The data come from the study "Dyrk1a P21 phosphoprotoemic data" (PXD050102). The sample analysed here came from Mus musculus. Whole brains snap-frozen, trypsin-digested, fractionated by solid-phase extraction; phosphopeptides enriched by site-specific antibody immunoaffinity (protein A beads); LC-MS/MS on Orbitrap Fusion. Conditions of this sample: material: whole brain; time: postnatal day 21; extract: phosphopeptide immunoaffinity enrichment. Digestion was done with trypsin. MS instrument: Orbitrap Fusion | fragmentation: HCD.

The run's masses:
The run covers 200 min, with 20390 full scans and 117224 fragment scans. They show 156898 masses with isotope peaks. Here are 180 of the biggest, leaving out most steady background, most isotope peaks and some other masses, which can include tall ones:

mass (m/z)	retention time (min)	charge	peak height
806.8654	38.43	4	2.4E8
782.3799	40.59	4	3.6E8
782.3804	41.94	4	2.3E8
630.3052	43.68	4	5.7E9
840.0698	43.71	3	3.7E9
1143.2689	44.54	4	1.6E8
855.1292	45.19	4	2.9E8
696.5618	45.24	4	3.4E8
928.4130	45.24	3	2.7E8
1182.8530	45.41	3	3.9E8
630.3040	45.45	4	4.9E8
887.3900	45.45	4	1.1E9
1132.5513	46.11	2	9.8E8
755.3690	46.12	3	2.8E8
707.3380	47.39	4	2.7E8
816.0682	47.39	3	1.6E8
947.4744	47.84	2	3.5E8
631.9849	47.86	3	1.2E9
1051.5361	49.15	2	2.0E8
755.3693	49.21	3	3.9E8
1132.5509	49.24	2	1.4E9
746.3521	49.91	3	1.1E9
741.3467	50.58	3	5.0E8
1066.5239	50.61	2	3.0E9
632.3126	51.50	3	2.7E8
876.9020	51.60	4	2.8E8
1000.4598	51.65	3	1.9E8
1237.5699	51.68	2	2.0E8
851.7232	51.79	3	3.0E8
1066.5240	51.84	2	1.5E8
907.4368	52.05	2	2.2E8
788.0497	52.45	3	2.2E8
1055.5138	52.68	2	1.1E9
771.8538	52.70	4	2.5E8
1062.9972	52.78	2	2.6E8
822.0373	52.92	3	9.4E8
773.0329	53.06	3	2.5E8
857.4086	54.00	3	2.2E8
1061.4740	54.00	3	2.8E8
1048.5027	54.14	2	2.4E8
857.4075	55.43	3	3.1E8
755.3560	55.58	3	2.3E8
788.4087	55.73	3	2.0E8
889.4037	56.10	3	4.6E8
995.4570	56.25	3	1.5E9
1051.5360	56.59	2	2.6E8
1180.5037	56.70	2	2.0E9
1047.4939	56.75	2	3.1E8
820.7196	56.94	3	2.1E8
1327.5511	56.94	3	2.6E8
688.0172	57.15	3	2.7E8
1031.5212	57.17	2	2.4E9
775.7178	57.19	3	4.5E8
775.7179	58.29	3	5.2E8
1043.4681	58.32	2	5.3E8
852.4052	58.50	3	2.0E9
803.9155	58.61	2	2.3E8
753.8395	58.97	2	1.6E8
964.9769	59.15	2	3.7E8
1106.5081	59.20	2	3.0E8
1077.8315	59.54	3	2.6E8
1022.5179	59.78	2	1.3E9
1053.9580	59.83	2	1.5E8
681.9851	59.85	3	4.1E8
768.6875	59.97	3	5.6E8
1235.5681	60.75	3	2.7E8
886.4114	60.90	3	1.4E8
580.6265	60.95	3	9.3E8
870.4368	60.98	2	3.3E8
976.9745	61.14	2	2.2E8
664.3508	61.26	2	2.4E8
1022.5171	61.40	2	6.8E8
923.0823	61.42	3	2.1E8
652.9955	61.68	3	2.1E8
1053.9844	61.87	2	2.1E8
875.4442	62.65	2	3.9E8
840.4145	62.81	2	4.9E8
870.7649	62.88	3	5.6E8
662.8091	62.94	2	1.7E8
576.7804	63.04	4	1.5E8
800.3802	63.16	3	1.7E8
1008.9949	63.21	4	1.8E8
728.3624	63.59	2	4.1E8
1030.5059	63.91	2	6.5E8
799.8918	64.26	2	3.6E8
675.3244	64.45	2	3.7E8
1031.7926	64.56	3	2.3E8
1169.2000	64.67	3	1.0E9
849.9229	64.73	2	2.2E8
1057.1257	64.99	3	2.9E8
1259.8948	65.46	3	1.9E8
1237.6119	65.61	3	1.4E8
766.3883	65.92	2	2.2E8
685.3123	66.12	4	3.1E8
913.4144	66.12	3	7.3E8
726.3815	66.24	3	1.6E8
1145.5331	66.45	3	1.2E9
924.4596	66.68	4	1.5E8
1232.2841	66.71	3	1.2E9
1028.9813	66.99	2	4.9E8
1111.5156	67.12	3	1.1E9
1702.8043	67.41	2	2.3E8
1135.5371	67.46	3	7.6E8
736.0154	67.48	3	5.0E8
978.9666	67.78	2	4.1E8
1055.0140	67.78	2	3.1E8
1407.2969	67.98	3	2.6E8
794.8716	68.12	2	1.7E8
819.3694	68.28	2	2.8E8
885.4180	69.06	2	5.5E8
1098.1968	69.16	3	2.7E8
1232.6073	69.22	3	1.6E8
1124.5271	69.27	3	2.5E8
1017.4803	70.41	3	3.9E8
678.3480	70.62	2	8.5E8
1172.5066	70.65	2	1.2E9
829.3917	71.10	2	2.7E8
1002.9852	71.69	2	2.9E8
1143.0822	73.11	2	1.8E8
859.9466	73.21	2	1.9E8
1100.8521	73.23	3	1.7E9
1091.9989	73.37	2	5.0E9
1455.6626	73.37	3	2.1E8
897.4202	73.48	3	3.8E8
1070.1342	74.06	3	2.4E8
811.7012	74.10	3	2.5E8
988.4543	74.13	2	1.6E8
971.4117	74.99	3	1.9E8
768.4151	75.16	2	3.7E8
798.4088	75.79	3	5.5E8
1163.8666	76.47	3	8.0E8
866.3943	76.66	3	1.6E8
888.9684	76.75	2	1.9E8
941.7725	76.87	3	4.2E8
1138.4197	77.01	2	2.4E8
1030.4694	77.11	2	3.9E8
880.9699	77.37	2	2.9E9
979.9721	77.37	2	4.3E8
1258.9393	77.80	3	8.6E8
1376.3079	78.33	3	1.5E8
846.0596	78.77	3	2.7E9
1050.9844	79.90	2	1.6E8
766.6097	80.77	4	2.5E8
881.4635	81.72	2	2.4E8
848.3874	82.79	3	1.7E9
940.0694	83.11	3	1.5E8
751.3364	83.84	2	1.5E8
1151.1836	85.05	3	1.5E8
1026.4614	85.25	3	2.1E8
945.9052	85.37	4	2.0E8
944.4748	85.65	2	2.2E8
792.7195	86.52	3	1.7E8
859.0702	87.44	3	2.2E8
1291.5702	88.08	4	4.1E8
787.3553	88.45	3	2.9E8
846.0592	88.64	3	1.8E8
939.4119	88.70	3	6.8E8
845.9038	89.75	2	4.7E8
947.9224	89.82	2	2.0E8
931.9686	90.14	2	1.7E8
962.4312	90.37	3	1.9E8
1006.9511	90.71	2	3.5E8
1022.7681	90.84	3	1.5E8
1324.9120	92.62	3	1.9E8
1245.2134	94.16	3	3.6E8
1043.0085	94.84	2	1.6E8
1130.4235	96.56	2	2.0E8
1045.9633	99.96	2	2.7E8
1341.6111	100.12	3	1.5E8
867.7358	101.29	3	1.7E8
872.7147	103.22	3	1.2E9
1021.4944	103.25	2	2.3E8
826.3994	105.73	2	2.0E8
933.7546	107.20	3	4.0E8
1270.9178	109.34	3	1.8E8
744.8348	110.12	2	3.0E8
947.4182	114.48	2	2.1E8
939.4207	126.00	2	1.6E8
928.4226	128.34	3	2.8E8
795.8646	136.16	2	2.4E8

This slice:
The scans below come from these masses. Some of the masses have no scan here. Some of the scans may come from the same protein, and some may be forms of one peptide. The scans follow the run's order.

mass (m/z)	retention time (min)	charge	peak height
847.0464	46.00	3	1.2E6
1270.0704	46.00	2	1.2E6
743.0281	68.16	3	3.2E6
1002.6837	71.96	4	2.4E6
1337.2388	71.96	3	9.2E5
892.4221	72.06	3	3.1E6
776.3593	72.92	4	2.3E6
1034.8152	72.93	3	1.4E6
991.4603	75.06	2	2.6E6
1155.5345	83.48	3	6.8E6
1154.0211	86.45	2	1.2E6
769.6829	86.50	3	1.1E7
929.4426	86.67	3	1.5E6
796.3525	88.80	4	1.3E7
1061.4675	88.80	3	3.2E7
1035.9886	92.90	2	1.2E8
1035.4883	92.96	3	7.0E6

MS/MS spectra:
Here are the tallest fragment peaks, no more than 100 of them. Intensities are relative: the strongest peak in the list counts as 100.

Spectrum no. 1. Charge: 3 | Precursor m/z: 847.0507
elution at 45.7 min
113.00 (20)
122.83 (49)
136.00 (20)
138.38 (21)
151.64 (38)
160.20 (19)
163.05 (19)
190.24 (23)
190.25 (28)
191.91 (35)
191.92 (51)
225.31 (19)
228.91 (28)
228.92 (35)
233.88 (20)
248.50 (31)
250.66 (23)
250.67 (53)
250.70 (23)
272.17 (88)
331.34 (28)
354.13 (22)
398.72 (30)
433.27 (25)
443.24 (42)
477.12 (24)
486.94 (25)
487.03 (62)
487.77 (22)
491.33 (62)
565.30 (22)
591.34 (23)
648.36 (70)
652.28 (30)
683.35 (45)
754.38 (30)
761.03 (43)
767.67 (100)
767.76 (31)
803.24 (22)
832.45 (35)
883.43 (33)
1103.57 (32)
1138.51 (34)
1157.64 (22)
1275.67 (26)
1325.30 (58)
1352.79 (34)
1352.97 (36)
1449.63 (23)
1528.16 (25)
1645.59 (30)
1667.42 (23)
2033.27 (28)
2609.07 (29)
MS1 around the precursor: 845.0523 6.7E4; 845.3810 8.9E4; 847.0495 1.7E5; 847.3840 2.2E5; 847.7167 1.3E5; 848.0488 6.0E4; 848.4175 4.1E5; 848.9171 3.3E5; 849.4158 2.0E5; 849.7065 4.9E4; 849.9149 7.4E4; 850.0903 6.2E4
Assignment: (tmtpro)-GAASGPSAAEEAGS(ph)EEAGPAGEPR (90%)
Source protein: Potassium/sodium hyperpolarization-activated cyclic nucleotide-gated channel 2 (Hcn2, O88703)
Annotated peaks: 272.17 (y2), 648.36 (b5), 683.35 (y7), 832.45 (b7), 1138.51 (y12-H3PO4), 883.43 (y9), 1103.57 (b10), 754.38 (y8), 433.27 (b2), 591.34 (b4)

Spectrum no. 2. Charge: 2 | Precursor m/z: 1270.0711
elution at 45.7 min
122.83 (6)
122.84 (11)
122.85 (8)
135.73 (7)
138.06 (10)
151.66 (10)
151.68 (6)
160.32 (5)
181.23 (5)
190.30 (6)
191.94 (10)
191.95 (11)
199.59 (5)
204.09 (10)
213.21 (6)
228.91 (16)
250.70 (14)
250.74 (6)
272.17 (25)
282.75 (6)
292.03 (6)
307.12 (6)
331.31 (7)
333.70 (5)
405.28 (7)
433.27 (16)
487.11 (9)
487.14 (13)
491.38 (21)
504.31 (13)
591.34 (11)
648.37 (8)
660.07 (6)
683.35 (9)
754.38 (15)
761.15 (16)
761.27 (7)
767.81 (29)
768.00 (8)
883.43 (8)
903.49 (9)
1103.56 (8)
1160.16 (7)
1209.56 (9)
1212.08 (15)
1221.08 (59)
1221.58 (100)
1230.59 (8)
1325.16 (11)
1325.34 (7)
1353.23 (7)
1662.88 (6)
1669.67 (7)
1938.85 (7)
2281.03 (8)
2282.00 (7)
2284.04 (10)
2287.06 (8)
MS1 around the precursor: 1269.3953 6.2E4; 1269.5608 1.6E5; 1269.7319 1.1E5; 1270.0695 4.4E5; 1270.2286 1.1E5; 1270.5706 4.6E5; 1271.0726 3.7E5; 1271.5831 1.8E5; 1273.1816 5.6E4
Same neutral mass as scan 1, in a different charge state and at about the same time. The peaks in common include that scan's b2, b4, b5, b10, y2, y7, y8 and y9.
Assignment: (tmtpro)-GAASGPSAAEEAGS(ph)EEAGPAGEPR (90%)
Source protein: Potassium/sodium hyperpolarization-activated cyclic nucleotide-gated channel 2 (Hcn2, O88703)
Annotated peaks: 1221.58 (p-H3PO4^2+ M+1), 1221.08 (p-H3PO4^2+), 272.17 (y2), 433.27 (b2), 754.38 (y8), 504.31 (b3), 591.34 (b4), 903.49 (b8), 1209.56 (y13-H3PO4), 683.35 (y7), 1103.56 (b10), 648.37 (b5), 883.43 (y9), 405.28 (a2)

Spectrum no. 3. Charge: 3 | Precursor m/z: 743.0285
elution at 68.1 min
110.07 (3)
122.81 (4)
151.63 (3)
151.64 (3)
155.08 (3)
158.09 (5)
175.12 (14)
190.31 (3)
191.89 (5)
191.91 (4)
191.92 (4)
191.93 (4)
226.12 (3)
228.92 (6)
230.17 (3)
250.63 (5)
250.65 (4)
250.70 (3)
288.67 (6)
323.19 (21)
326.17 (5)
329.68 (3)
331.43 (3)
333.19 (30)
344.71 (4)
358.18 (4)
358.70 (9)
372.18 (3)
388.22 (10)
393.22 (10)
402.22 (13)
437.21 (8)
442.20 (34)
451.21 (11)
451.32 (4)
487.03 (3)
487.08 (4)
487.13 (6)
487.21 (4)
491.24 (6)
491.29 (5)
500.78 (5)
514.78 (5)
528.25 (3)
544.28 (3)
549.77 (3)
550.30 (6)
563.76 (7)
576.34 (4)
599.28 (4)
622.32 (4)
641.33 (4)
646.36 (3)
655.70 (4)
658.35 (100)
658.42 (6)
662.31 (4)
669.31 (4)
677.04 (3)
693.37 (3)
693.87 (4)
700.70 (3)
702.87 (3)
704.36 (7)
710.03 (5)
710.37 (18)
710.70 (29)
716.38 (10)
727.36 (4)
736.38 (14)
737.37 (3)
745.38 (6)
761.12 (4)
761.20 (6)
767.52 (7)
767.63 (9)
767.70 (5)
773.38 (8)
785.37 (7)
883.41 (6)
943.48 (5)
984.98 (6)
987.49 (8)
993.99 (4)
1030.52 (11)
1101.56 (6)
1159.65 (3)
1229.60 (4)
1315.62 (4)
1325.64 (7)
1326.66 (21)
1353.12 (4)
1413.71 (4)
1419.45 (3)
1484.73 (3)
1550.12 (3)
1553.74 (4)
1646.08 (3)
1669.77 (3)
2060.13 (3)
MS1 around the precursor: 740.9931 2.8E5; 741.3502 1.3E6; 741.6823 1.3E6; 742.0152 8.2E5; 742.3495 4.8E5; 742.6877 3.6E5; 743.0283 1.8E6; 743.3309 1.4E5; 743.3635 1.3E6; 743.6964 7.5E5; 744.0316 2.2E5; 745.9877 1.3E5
Assignment: (tmtpro)-RDS(ph)ASPGAASGLDPLDSAR (99%)
Source protein: Potassium/sodium hyperpolarization-activated cyclic nucleotide-gated channel 2 (Hcn2, O88703)
Annotated peaks: 658.35 (y6), 442.20 (b5-H2O^2+), 333.19 (y3), 710.70 (p-H3PO4^3+ M+1), 323.19 (b3-H3PO4^2+), 1326.66 (y14), 710.37 (p-H3PO4^3+), 175.12 (y1), 736.38 (b13-H3PO4^2+), 402.22 (b5-H3PO4^2+), 1030.52 (y10), 451.21 (b5^2+), 358.70 (b4-H3PO4^2+), 773.38 (y7), 785.37 (b13^2+), 563.76 (b8^2+), 1101.56 (y11), 550.30 (b9-H3PO4^2+), 288.67 (b2^2+), 883.41 (b5-H2O), 943.48 (y9), 326.17 (internal-LDP), 158.09 (y1-NH3), 514.78 (b8-H3PO4^2+), 599.28 (b9^2+), 1413.71 (y15), 576.34 (b2), 641.33 (y6-NH3), 622.32 (b11-H3PO4^2+), 662.31 (b11-H2O^2+), 528.25 (b7^2+), 155.08 (internal-PG), 1484.73 (y16), 226.12 (internal-PGA), 372.18 (b3^2+), 329.68 (y6^2+)

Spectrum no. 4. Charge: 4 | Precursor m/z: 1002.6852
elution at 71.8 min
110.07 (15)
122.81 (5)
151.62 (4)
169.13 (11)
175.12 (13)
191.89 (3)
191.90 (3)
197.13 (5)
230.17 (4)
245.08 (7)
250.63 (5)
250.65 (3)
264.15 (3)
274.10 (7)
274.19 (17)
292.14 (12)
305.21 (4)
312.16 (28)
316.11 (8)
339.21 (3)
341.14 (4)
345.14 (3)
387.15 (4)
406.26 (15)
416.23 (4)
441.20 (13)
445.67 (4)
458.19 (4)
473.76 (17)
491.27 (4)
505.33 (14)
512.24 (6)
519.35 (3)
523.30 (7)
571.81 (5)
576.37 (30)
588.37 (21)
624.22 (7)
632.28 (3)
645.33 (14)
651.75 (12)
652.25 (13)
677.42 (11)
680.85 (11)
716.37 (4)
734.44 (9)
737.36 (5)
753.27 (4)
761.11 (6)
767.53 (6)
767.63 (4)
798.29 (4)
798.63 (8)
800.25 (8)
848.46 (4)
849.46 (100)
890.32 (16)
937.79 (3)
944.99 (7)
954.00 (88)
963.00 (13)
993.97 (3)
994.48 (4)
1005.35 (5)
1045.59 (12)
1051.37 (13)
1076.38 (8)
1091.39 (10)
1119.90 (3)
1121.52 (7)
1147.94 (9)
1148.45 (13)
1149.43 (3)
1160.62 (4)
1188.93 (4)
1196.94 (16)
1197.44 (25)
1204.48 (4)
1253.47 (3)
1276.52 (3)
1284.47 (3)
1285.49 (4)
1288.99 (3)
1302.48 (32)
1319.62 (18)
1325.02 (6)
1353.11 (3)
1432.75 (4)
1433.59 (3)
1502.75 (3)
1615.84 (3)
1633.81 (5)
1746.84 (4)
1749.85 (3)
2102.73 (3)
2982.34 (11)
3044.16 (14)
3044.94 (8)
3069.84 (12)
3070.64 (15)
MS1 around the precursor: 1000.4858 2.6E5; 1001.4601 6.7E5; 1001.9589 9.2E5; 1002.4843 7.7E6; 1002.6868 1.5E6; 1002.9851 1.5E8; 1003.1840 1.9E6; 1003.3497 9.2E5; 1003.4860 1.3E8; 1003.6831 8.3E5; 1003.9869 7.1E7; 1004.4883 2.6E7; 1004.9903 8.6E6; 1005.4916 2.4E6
Assignment: (tmtpro)-TVATGDPVDEAAALPGHPQDTY(ph)DPEADHEC(cam)C(cam)ER (60%); else (tmtpro)-TVATGDPVDEAAALPGHPQDT(ph)YDPEADHEC(cam)C(cam)ER (35%)
Same sequence; the site is what is uncertain.
Source protein: Potassium voltage-gated channel subfamily A member 2 (Kcna2, P63141)
Annotated peaks under the best match: 849.46 (b6), 954.00 (b17^2+), 1302.48 (y10), 576.37 (b3), 312.16 (internal-DPV), 1197.44 (y19^2+ M+1), 890.32 (y6), 1196.94 (y19^2+), 406.26 (b1), 110.07 (Imm-H), 505.33 (b2), 652.25 (y10^2+ M+1), 441.20 (internal-PVDE), 175.12 (y1), 1051.37 (y16^2+), 651.75 (y10^2+), 1045.59 (b8), 292.14 (internal-PGH), 677.42 (b4), 169.13 (internal-PV-CO), 734.44 (b5), 1076.38 (y8), 798.63 (y19^3+ M+1), 800.25 (internal-PQDTY(ph)D), 316.11 (internal-DEA), 245.08 (internal-DE), 274.10 (internal-TGD), 624.22 (y4), 944.99 (b17-H2O^2+), 512.24 (internal-PVDEA), 197.13 (internal-PV), 1005.35 (y7), 1160.62 (b9), 305.21 (whole tag), 445.67 (y6^2+), 753.27 (y5), 341.14 (internal-PQD), 798.29 (y19^3+), 387.15 (internal-DEAA), 1284.47 (y10-H2O), 1253.47 (y20^2+), 632.28 (internal-PGHPQD), 345.14 (internal-QDT), 1119.90 (y17^2+), 1502.75 (b13), 1288.99 (y21^2+), 1615.84 (b14)

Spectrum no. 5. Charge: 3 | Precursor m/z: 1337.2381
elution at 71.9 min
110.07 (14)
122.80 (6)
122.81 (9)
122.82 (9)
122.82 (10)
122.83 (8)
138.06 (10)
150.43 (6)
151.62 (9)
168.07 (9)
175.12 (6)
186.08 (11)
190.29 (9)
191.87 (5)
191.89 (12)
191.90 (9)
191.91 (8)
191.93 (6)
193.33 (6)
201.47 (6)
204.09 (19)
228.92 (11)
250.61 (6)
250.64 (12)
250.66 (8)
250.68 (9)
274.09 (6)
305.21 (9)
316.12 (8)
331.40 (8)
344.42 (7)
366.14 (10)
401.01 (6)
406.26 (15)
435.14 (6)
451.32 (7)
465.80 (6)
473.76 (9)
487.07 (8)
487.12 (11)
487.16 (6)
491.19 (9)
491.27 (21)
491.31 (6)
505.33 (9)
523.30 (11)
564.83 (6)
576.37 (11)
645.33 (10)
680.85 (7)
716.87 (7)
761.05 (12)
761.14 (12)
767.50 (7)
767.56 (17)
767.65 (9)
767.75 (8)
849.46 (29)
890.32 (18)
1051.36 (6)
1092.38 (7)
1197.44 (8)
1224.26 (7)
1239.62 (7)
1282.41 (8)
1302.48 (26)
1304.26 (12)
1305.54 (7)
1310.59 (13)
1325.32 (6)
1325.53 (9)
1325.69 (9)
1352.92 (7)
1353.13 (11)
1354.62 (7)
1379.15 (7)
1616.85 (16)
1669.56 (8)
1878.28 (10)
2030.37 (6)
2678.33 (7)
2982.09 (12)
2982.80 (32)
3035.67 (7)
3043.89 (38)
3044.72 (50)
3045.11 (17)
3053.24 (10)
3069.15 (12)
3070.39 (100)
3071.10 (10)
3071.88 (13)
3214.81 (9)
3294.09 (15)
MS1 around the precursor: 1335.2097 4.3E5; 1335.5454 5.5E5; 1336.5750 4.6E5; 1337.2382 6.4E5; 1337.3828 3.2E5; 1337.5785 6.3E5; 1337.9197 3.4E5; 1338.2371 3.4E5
Assignment: (tmtpro)-TVATGDPVDEAAALPGHPQDTY(ph)DPEADHEC(cam)C(cam)ER with an M+2 precursor (80%); else (tmtpro)-TVATGDPVDEAAALPGHPQDT(ph)YDPEADHEC(cam)C(cam)ER with an M+2 precursor (5%)
Same sequence; the site is what is uncertain.
Source protein: Potassium voltage-gated channel subfamily A member 2 (Kcna2, P63141)
Annotated peaks under the best match: 849.46 (b6), 1302.48 (y10), 890.32 (y6), 406.26 (b1), 110.07 (Imm-H), 576.37 (b3), 305.21 (whole tag), 505.33 (b2), 1051.36 (y16^2+), 175.12 (y1)

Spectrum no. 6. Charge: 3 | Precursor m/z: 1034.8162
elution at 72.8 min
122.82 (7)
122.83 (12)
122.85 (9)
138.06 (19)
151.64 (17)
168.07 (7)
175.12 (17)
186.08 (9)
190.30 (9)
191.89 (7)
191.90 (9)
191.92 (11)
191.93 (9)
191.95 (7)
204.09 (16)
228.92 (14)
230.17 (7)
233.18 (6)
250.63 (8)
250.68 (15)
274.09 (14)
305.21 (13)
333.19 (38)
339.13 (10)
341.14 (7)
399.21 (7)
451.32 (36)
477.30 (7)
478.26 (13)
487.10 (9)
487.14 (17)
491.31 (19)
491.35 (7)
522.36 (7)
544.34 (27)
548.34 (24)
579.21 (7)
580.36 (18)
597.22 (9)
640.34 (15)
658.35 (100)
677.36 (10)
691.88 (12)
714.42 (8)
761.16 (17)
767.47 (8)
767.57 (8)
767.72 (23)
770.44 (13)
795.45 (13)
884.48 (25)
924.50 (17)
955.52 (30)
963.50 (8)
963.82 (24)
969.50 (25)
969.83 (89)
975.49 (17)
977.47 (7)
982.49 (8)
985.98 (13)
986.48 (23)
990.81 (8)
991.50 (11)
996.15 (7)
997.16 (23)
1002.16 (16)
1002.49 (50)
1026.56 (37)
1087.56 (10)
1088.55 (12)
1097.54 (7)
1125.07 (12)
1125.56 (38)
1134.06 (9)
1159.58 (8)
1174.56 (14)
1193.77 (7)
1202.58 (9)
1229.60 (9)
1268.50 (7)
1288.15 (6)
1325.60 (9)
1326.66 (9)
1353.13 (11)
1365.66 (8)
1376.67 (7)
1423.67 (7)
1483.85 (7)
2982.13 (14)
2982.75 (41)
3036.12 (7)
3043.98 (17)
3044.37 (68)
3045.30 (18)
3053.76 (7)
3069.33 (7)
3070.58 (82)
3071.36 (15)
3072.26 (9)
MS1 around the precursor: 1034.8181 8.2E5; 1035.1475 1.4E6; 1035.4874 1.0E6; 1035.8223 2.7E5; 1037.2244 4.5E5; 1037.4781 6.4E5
Compared with scan 3, the neutral mass is about 875.36 Da heavier. The peaks in common include that scan's y1, y3, y6 and y14.
Assignment: (tmtpro)-TAAPS(ph)PDRRDSAS(ph)PGAASGLDPLDSAR (60%); else (tmtpro)-TAAPS(ph)PDRRDS(ph)ASPGAASGLDPLDSAR (30%)
Same sequence; the site is what is uncertain.
Source protein: Potassium/sodium hyperpolarization-activated cyclic nucleotide-gated channel 2 (Hcn2, O88703)
Annotated peaks under the best match: 658.35 (y6), 1002.49 (p-H3PO4^3+ M+1), 333.19 (y3), 548.34 (b3), 175.12 (y1), 1002.16 (p-H3PO4^3+), 640.34 (y6-H2O), 305.21 (whole tag), 677.36 (b10-H3PO4^2+), 1229.60 (y13), 1326.66 (y14), 714.42 (b5-H3PO4), 477.30 (b2)

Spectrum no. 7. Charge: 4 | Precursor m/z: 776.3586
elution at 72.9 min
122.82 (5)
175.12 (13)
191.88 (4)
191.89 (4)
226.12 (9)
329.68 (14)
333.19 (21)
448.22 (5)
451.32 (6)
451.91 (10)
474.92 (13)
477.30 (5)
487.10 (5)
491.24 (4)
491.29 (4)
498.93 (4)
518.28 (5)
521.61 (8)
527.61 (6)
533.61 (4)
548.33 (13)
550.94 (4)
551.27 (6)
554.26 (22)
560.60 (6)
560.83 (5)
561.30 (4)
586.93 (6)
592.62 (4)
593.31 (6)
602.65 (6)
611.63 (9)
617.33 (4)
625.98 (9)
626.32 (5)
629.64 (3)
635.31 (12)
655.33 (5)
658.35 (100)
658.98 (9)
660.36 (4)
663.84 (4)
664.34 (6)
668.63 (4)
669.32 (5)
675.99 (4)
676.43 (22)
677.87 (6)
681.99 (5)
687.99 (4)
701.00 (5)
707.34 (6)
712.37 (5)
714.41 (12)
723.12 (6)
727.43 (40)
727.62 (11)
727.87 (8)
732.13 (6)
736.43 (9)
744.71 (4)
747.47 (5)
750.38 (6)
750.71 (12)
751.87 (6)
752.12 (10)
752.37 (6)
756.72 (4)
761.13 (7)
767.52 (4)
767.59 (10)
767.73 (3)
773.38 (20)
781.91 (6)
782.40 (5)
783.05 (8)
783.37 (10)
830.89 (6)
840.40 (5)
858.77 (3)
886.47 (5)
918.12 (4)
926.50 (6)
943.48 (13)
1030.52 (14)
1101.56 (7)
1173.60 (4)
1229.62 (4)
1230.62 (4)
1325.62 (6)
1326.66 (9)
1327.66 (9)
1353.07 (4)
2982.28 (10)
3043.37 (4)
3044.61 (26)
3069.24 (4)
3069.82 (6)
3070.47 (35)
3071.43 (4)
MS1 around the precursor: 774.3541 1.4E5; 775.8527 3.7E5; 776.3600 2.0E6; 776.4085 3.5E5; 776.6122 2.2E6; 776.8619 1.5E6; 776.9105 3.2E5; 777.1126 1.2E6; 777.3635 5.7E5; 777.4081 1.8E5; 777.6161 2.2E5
Against scan 3, this peptide measures about 875.34 Da heavier. The peaks in common include scan 3's y3, y6, y6^2+, y7, y9, y10, y11 and y14.
Assignment: (tmtpro)-TAAPS(ph)PDRRDSAS(ph)PGAASGLDPLDSAR (75%); else (tmtpro)-TAAPS(ph)PDRRDS(ph)ASPGAASGLDPLDSAR (20%)
Same sequence; the site is what is uncertain.
Source protein: Potassium/sodium hyperpolarization-activated cyclic nucleotide-gated channel 2 (Hcn2, O88703)
Annotated peaks under the best match: 658.35 (y6), 333.19 (y3), 773.38 (y7), 329.68 (y6^2+), 1030.52 (y10), 548.33 (b3), 943.48 (y9), 175.12 (y1), 714.41 (b5-H3PO4), 752.12 (p-H3PO4^4+ M+1), 1327.66 (y14 M+1), 226.12 (internal-PGA), 1326.66 (y14), 1101.56 (y11), 926.50 (b7-H3PO4), 752.37 (p-H3PO4^4+ M+2), 664.34 (y14^2+ M+1), 751.87 (p-H3PO4^4+), 886.47 (y8), 477.30 (b2), 448.22 (y4), 663.84 (y14^2+), 1230.62 (y13 M+1), 561.30 (y5), 1229.62 (y13)

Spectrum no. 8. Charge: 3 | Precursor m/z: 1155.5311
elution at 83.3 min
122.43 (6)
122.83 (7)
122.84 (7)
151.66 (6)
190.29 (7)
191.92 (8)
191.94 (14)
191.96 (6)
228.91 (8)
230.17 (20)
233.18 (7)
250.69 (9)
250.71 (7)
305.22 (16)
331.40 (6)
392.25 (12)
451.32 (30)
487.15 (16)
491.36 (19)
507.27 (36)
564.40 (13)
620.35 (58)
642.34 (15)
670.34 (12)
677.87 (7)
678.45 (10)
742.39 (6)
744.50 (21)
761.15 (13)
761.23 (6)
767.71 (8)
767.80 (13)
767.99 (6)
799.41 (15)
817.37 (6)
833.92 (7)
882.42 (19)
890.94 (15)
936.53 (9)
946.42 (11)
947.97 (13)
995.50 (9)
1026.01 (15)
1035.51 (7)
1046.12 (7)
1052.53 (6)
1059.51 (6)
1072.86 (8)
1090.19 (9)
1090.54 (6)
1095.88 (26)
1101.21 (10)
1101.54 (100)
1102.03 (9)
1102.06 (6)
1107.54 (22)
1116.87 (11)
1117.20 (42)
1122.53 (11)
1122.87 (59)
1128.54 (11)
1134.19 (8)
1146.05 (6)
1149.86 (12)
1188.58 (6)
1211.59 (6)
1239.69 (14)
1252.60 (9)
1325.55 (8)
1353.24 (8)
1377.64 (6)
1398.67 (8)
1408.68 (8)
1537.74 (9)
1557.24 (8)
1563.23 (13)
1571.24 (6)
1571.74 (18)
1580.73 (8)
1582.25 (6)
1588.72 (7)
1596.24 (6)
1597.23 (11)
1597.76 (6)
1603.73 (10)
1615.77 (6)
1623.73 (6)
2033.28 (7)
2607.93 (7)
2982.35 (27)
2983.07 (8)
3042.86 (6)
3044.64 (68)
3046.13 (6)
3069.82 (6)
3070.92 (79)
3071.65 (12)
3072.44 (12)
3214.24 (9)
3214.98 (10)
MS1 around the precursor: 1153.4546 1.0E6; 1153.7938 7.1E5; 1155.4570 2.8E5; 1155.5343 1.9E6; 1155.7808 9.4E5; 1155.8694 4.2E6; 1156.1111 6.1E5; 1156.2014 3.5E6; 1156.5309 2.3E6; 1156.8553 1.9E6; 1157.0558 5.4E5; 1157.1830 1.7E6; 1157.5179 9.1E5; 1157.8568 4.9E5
Assignment: (tmtpro)-SDYM(ox)EIQEGVNNS(ph)NEDFREENLK(tmtpro) (99%)
Source protein: Potassium voltage-gated channel subfamily A member 2 (Kcna2, P63141)
Annotated peaks: 1122.87 (p-H3PO4^3+), 620.35 (y7^2+), 507.27 (b2), 451.32 (y1), 305.22 (whole tag), 642.34 (a3), 799.41 (y10^2+), 1026.01 (y15-H3PO4^2+), 890.94 (y12-H3PO4^2+), 1239.69 (y7), 947.97 (y13-H3PO4^2+), 564.40 (y2), 392.25 (b1), 1149.86 (p-NH3^3+), 670.34 (b3), 946.42 (b5), 678.45 (y3), 1252.60 (b8-CH4SO), 995.50 (b6-CH4SO), 936.53 (y5), 1134.19 (p-CH4SO^3+), 677.87 (y8^2+), 833.92 (y11-H3PO4^2+), 1090.54 (y16-H3PO4^2+), 742.39 (y9^2+), 1059.51 (b6), 817.37 (b4)

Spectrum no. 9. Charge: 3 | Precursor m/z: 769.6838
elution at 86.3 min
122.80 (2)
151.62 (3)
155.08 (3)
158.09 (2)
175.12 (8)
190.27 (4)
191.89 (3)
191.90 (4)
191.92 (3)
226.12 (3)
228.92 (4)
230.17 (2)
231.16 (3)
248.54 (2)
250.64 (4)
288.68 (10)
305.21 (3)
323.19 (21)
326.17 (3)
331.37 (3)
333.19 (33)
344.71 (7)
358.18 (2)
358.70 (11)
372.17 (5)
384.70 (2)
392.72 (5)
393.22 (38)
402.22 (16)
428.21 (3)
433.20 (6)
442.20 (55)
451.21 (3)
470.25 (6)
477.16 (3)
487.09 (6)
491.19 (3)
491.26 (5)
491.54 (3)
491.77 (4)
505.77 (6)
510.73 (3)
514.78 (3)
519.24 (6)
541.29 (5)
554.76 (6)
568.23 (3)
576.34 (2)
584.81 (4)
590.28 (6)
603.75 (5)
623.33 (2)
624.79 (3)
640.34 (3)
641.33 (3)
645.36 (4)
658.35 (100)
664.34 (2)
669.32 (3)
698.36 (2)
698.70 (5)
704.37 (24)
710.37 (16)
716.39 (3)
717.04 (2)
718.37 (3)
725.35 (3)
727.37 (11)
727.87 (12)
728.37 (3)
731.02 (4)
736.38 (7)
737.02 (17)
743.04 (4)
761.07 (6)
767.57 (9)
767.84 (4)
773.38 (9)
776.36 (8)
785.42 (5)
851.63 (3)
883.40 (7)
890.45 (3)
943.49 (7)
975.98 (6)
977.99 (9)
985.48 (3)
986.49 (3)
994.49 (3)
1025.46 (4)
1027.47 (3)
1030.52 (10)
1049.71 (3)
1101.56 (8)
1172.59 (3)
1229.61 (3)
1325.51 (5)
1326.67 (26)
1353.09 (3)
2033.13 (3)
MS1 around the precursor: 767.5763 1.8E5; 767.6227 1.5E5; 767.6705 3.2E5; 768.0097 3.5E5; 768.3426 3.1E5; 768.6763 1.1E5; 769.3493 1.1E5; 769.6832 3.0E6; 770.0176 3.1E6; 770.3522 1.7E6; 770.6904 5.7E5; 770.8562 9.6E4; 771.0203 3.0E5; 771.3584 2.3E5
Against scan 3, the neutral mass is about 79.97 Da heavier. The peaks in common include that scan's y1, y3, y6, y7, y9, y10, y11 and y14. Shifted by that mass, divided by the ion's charge: that scan's b5^2+ to 491.19, b7^2+ to 568.23, b8^2+ to 603.75.
Assignment: (tmtpro)-RDS(ph)AS(ph)PGAASGLDPLDSAR (99%)
Source protein: Potassium/sodium hyperpolarization-activated cyclic nucleotide-gated channel 2 (Hcn2, O88703)
Annotated peaks: 658.35 (y6), 442.20 (b5-H3PO4^2+), 333.19 (y3), 1326.67 (y14), 323.19 (b3-H3PO4^2+), 737.02 (p-H3PO4^3+), 358.70 (b4-H3PO4^2+), 1030.52 (y10), 288.68 (b2^2+), 773.38 (y7), 175.12 (y1), 1101.56 (y11), 776.36 (b13-H3PO4^2+), 883.40 (b5-H3PO4), 943.49 (y9), 554.76 (b8-H3PO4^2+), 590.28 (b9-H3PO4^2+), 519.24 (b7-H3PO4^2+), 372.17 (b3^2+), 603.75 (b8^2+), 645.36 (b3-H3PO4), 767.84 (b12^2+), 641.33 (y6-NH3), 568.23 (b7^2+), 326.17 (internal-LDP), 231.16 (b1^2+), 1172.59 (y12), 640.34 (y6-H2O), 226.12 (internal-PGA), 155.08 (internal-PG), 1229.61 (y13), 305.21 (whole tag), 491.19 (b5^2+), 158.09 (y1-NH3), 576.34 (b2)

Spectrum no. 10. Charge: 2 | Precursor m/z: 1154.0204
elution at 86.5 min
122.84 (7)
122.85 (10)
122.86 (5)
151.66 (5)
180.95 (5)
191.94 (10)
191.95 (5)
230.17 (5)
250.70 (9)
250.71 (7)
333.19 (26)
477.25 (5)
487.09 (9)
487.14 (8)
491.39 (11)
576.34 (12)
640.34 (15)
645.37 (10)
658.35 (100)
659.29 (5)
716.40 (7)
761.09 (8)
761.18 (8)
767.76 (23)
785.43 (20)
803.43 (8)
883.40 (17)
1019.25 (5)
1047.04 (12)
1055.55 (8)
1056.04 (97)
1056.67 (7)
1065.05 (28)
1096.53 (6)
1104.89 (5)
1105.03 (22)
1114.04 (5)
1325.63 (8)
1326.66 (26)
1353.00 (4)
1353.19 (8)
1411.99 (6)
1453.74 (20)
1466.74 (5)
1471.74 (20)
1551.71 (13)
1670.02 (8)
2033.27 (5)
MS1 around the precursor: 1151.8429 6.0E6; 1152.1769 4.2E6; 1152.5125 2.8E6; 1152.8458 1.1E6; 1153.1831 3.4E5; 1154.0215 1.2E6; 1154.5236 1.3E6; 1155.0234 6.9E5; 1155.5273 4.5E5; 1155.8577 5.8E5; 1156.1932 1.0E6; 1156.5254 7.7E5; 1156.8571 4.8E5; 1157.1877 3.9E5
The same neutral mass as scan 9, in a different charge state and at about the same time. Recurring here: that scan's b2, y3, y6 and y14.
Assignment: (tmtpro)-RDS(ph)AS(ph)PGAASGLDPLDSAR (85%)
Source protein: Potassium/sodium hyperpolarization-activated cyclic nucleotide-gated channel 2 (Hcn2, O88703)
Annotated peaks: 658.35 (y6), 333.19 (y3), 1326.66 (y14), 1105.03 (p-H3PO4^2+), 883.40 (b5-H3PO4), 640.34 (y6-H2O), 1551.71 (b13-H3PO4), 576.34 (b2), 645.37 (b3-H3PO4), 716.40 (b4-H3PO4), 1466.74 (y16-H3PO4)

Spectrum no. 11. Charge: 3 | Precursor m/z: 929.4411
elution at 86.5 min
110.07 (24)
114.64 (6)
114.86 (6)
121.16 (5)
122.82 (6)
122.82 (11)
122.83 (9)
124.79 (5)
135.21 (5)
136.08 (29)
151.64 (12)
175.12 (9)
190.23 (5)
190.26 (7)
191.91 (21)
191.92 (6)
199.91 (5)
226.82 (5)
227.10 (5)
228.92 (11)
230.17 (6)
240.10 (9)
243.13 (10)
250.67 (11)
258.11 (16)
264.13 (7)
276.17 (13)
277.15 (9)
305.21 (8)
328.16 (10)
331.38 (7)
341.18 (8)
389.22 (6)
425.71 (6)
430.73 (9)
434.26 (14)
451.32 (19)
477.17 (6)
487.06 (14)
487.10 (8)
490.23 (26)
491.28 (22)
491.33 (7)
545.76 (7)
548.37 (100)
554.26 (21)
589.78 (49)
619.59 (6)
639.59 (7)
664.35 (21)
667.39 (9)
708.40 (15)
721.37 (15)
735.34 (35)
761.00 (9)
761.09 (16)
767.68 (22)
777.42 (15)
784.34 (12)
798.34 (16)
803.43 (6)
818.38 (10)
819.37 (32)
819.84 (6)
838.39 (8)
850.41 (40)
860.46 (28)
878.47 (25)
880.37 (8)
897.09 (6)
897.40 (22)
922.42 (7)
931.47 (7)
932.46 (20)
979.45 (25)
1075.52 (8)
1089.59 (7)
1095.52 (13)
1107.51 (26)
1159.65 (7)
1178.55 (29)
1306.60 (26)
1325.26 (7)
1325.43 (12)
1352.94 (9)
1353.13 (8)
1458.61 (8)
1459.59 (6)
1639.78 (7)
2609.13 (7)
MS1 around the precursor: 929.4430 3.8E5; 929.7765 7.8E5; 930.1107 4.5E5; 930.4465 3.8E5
Assignment: (tmtpro)-ETEGEEQAQYLQVTS(ph)C(cam)PK(tmtpro) with an M+1 precursor (98%)
Source protein: Potassium voltage-gated channel subfamily A member 2 (Kcna2, P63141)
Annotated peaks: 548.37 (y2), 850.41 (b5), 136.08 (Imm-Y), 1178.55 (b8), 1306.60 (b9), 1107.51 (b7), 979.45 (b6), 878.47 (y5-H3PO4), 664.35 (b3), 451.32 (y1), 721.37 (b4), 777.42 (y4-H3PO4), 708.40 (y3), 434.26 (b1), 328.16 (internal-QAQ), 1075.52 (y6), 305.21 (whole tag), 389.22 (y4-H3PO4^2+)

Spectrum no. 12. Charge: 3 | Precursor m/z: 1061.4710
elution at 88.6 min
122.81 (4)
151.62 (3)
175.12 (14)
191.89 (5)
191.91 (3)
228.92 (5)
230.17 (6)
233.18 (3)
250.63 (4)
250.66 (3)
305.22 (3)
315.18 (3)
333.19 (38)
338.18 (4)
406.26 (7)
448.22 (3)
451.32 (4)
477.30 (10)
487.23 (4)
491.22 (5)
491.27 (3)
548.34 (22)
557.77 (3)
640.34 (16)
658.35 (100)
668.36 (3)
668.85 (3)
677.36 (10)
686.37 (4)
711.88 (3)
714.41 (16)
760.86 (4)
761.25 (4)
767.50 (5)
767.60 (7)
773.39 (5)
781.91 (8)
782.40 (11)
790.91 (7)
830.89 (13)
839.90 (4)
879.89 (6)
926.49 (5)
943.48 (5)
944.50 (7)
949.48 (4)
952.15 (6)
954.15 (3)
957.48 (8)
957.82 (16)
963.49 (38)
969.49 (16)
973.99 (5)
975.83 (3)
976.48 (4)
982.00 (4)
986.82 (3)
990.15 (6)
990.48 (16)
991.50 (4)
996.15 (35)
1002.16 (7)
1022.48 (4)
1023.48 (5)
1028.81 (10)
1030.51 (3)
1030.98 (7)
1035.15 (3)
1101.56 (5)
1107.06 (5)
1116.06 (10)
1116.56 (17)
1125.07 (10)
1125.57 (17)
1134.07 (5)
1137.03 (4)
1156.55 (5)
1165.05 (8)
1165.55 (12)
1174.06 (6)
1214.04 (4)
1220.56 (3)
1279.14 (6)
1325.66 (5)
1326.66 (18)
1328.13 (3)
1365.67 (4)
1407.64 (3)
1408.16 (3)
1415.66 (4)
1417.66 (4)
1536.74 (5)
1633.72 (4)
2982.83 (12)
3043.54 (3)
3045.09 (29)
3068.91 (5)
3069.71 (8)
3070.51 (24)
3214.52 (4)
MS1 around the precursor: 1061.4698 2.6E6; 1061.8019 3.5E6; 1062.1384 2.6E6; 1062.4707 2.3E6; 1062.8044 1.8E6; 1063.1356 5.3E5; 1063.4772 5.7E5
Compared with scan 9, this peptide measures about 875.36 Da heavier. The peaks in common include scan 9's y1, y3, y6, y9, y10, y11 and y14.
Assignment: (tmtpro)-TAAPS(ph)PDRRDS(ph)AS(ph)PGAASGLDPLDSAR (98%)
Source protein: Potassium/sodium hyperpolarization-activated cyclic nucleotide-gated channel 2 (Hcn2, O88703)
Annotated peaks: 658.35 (y6), 333.19 (y3), 548.34 (b3), 1326.66 (y14), 640.34 (y6-H2O), 714.41 (b5-H3PO4), 175.12 (y1), 677.36 (b10-H3PO4^2+), 477.30 (b2), 1028.81 (p-H3PO4^3+), 406.26 (b1), 1030.98 (y20-H3PO4^2+), 879.89 (b13-H3PO4^2+), 926.49 (b7-H3PO4), 1101.56 (y11), 943.48 (y9), 1137.03 (y22-H3PO4^2+), 760.86 (b11-H3PO4^2+), 1214.04 (b21-H3PO4^2+), 1633.72 (y17-H3PO4), 305.22 (whole tag), 1030.51 (y10), 448.22 (y4), 315.18 (y3-H2O)

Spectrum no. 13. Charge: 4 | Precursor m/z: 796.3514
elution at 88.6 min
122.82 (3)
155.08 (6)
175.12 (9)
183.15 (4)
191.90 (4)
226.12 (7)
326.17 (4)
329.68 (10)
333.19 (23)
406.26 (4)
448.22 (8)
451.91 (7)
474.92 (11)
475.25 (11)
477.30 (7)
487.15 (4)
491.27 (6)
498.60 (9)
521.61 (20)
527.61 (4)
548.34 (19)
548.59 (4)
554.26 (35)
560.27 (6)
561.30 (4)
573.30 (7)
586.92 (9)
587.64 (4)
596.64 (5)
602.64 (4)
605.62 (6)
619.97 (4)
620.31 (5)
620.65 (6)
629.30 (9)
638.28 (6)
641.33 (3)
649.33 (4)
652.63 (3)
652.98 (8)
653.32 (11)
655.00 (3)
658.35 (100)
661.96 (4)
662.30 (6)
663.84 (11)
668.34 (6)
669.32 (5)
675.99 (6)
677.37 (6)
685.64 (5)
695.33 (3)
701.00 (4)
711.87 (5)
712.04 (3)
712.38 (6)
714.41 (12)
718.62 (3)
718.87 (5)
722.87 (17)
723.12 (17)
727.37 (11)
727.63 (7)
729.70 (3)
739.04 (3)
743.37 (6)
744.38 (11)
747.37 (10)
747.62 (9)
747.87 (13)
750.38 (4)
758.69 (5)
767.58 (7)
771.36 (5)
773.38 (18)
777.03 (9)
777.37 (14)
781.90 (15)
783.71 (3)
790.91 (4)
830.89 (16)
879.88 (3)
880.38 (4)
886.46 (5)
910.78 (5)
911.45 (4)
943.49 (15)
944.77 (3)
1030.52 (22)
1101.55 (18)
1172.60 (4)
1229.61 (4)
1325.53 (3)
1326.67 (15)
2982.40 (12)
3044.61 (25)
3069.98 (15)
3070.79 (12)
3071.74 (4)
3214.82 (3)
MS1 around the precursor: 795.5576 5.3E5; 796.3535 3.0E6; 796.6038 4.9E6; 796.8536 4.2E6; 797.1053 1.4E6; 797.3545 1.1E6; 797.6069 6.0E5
The same neutral mass as scan 12, at another charge and at about the same time. Recurring here: that scan's y1, y3, y4, y6, y9, y10, y11 and y14.
Assignment: (tmtpro)-TAAPS(ph)PDRRDS(ph)AS(ph)PGAASGLDPLDSAR (95%)
Source protein: Potassium/sodium hyperpolarization-activated cyclic nucleotide-gated channel 2 (Hcn2, O88703)
Annotated peaks: 658.35 (y6), 333.19 (y3), 1030.52 (y10), 548.34 (b3), 773.38 (y7), 1101.55 (y11), 1326.67 (y14), 943.49 (y9), 714.41 (b5-H3PO4), 663.84 (y14^2+), 329.68 (y6^2+), 175.12 (y1), 448.22 (y4), 477.30 (b2), 226.12 (internal-PGA), 677.37 (b10-H3PO4^2+), 886.46 (y8), 406.26 (b1), 1172.60 (y12), 880.38 (b13-H3PO4^2+ M+1), 1229.61 (y13), 561.30 (y5), 326.17 (internal-LDP), 641.33 (y6-NH3), 879.88 (b13-H3PO4^2+)

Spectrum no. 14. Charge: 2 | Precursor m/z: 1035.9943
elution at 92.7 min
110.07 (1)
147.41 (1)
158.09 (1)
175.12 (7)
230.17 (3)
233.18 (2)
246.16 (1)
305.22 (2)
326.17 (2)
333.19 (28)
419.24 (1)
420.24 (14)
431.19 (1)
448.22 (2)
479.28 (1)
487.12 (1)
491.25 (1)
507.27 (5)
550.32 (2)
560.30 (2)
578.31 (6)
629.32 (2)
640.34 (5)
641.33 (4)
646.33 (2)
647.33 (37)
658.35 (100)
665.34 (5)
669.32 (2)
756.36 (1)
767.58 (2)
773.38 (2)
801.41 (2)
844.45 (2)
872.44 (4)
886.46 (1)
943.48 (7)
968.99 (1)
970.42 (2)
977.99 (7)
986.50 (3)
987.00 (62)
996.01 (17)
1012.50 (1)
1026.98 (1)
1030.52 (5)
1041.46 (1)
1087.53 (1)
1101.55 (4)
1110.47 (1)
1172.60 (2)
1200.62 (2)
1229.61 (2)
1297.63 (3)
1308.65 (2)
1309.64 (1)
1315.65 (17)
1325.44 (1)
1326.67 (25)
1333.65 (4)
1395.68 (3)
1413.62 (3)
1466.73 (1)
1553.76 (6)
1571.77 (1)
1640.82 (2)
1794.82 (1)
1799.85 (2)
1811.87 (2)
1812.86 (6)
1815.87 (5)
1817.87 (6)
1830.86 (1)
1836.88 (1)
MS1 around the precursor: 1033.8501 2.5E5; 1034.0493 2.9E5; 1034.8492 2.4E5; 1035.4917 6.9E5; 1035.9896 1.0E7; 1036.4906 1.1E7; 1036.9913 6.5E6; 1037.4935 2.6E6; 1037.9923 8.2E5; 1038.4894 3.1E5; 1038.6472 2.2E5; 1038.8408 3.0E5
Against scan 3, the neutral mass is about 156.09 Da lighter. The peaks in common include that scan's y1, y3, y6, y7, y9, y10, y11 and y14. Moved by the same mass: that scan's b2 to 420.24 (b1 here).
Assignment: (tmtpro)-DSAS(ph)PGAASGLDPLDSAR (99%)
Source protein: Potassium/sodium hyperpolarization-activated cyclic nucleotide-gated channel 2 (Hcn2, O88703)
Annotated peaks: 658.35 (y6), 987.00 (p-H3PO4^2+), 647.33 (b4-H3PO4), 333.19 (y3), 1326.67 (y14), 1315.65 (b12-H3PO4), 420.24 (b1), 943.48 (y9), 175.12 (y1), 1553.76 (y17-H3PO4), 578.31 (b3), 1030.52 (y10), 507.27 (b2), 640.34 (y6-H2O), 872.44 (b7-H3PO4), 641.33 (y6-NH3), 1101.55 (y11), 1413.62 (b12), 1395.68 (y15-H3PO4), 773.38 (y7), 970.42 (b7), 550.32 (a3), 1229.61 (y13), 1640.82 (b15-H3PO4), 801.41 (b6-H3PO4), 1308.65 (y14-H2O), 326.17 (internal-LDP), 305.22 (whole tag), 448.22 (y4), 560.30 (b3-H2O), 1200.62 (b11-H3PO4), 1026.98 (p-H2O^2+), 246.16 (y2), 1087.53 (b10-H3PO4), 1309.64 (y14-NH3), 1012.50 (y10-H2O), 1466.73 (y16-H3PO4), 756.36 (y7-NH3), 1110.47 (b9-H2O), 158.09 (y1-NH3), 1041.46 (b8), 479.28 (a2), 886.46 (y8), 431.19 (y4-NH3)

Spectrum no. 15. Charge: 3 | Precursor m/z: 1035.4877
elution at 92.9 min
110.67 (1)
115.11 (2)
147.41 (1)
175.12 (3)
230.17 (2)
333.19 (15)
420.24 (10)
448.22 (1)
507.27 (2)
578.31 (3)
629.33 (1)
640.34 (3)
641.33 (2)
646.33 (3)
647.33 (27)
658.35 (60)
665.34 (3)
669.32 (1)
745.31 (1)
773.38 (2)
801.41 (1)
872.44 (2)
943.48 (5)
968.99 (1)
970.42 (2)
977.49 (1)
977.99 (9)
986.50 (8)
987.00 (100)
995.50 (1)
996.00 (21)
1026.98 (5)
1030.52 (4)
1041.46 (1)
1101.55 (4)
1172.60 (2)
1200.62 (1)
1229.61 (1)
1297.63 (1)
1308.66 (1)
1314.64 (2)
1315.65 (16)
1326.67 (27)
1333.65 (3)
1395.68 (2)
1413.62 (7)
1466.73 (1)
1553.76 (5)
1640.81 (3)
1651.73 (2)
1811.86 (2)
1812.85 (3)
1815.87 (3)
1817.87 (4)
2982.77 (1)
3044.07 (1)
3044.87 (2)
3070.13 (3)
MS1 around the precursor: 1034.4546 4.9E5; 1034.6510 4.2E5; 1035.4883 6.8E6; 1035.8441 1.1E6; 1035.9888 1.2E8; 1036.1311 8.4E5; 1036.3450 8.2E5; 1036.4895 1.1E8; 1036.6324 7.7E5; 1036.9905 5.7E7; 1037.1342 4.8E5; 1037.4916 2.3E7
Assignment: (tmtpro)-T(ph)AAPSPDRRDSAS(ph)PGAASGLDPLDSAR with an M+2 precursor (50%); else (tmtpro)-TAAPS(ph)PDRRDSAS(ph)PGAASGLDPLDSAR with an M+2 precursor (45%)
Same sequence; the site is what is uncertain.
Source protein: Potassium/sodium hyperpolarization-activated cyclic nucleotide-gated channel 2 (Hcn2, O88703)
Annotated peaks under the best match: 658.35 (y6), 1326.67 (y14), 333.19 (y3), 1553.76 (y17-H3PO4), 943.48 (y9), 1030.52 (y10), 1101.55 (y11), 175.12 (y1), 640.34 (y6-H2O), 773.38 (y7), 641.33 (y6-NH3), 1395.68 (y15-H3PO4), 1172.60 (y12), 1651.73 (y17), 1308.66 (y14-H2O), 1466.73 (y16-H3PO4), 448.22 (y4), 1229.61 (y13)

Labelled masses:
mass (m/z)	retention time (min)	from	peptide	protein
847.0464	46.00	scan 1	(tmtpro)-GAASGPSAAEEAGS(ph)EEAGPAGEPR	Hcn2
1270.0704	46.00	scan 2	(tmtpro)-GAASGPSAAEEAGS(ph)EEAGPAGEPR	Hcn2
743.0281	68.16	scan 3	(tmtpro)-RDS(ph)ASPGAASGLDPLDSAR	Hcn2
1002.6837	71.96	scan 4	(tmtpro)-TVATGDPVDEAAALPGHPQDTY(ph)DPEADHEC(cam)C(cam)ER (site uncertain)	Kcna2
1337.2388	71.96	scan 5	(tmtpro)-TVATGDPVDEAAALPGHPQDTY(ph)DPEADHEC(cam)C(cam)ER with an M+2 precursor (site uncertain)	Kcna2
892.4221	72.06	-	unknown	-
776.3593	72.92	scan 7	(tmtpro)-TAAPS(ph)PDRRDSAS(ph)PGAASGLDPLDSAR (site uncertain)	Hcn2
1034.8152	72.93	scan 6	(tmtpro)-TAAPS(ph)PDRRDSAS(ph)PGAASGLDPLDSAR (site uncertain)	Hcn2
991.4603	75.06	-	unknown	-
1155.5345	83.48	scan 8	(tmtpro)-SDYM(ox)EIQEGVNNS(ph)NEDFREENLK(tmtpro)	Kcna2
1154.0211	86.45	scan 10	(tmtpro)-RDS(ph)AS(ph)PGAASGLDPLDSAR	Hcn2
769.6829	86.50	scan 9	(tmtpro)-RDS(ph)AS(ph)PGAASGLDPLDSAR	Hcn2
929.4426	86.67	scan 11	(tmtpro)-ETEGEEQAQYLQVTS(ph)C(cam)PK(tmtpro) with an M+1 precursor	Kcna2
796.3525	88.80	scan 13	(tmtpro)-TAAPS(ph)PDRRDS(ph)AS(ph)PGAASGLDPLDSAR	Hcn2
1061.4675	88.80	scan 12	(tmtpro)-TAAPS(ph)PDRRDS(ph)AS(ph)PGAASGLDPLDSAR	Hcn2
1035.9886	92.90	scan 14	(tmtpro)-DSAS(ph)PGAASGLDPLDSAR	Hcn2
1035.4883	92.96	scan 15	(tmtpro)-T(ph)AAPSPDRRDSAS(ph)PGAASGLDPLDSAR with an M+2 precursor (site uncertain)	Hcn2

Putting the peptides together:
- Scans 1, 2, 3, 6, 7, 9, 10, 12, 13, 14 and 15: 4 peptides of Potassium/sodium hyperpolarization-activated cyclic nucleotide-gated channel 2 (Hcn2, O88703). These scans cover residues 106-129 and 830-856 of its 863 residues.
- Scans 4, 5, 8 and 11: 3 peptides of Potassium voltage-gated channel subfamily A member 2 (Kcna2, P63141). These scans cover residues 2-34, 420-437 and 456-478 of its 499 residues.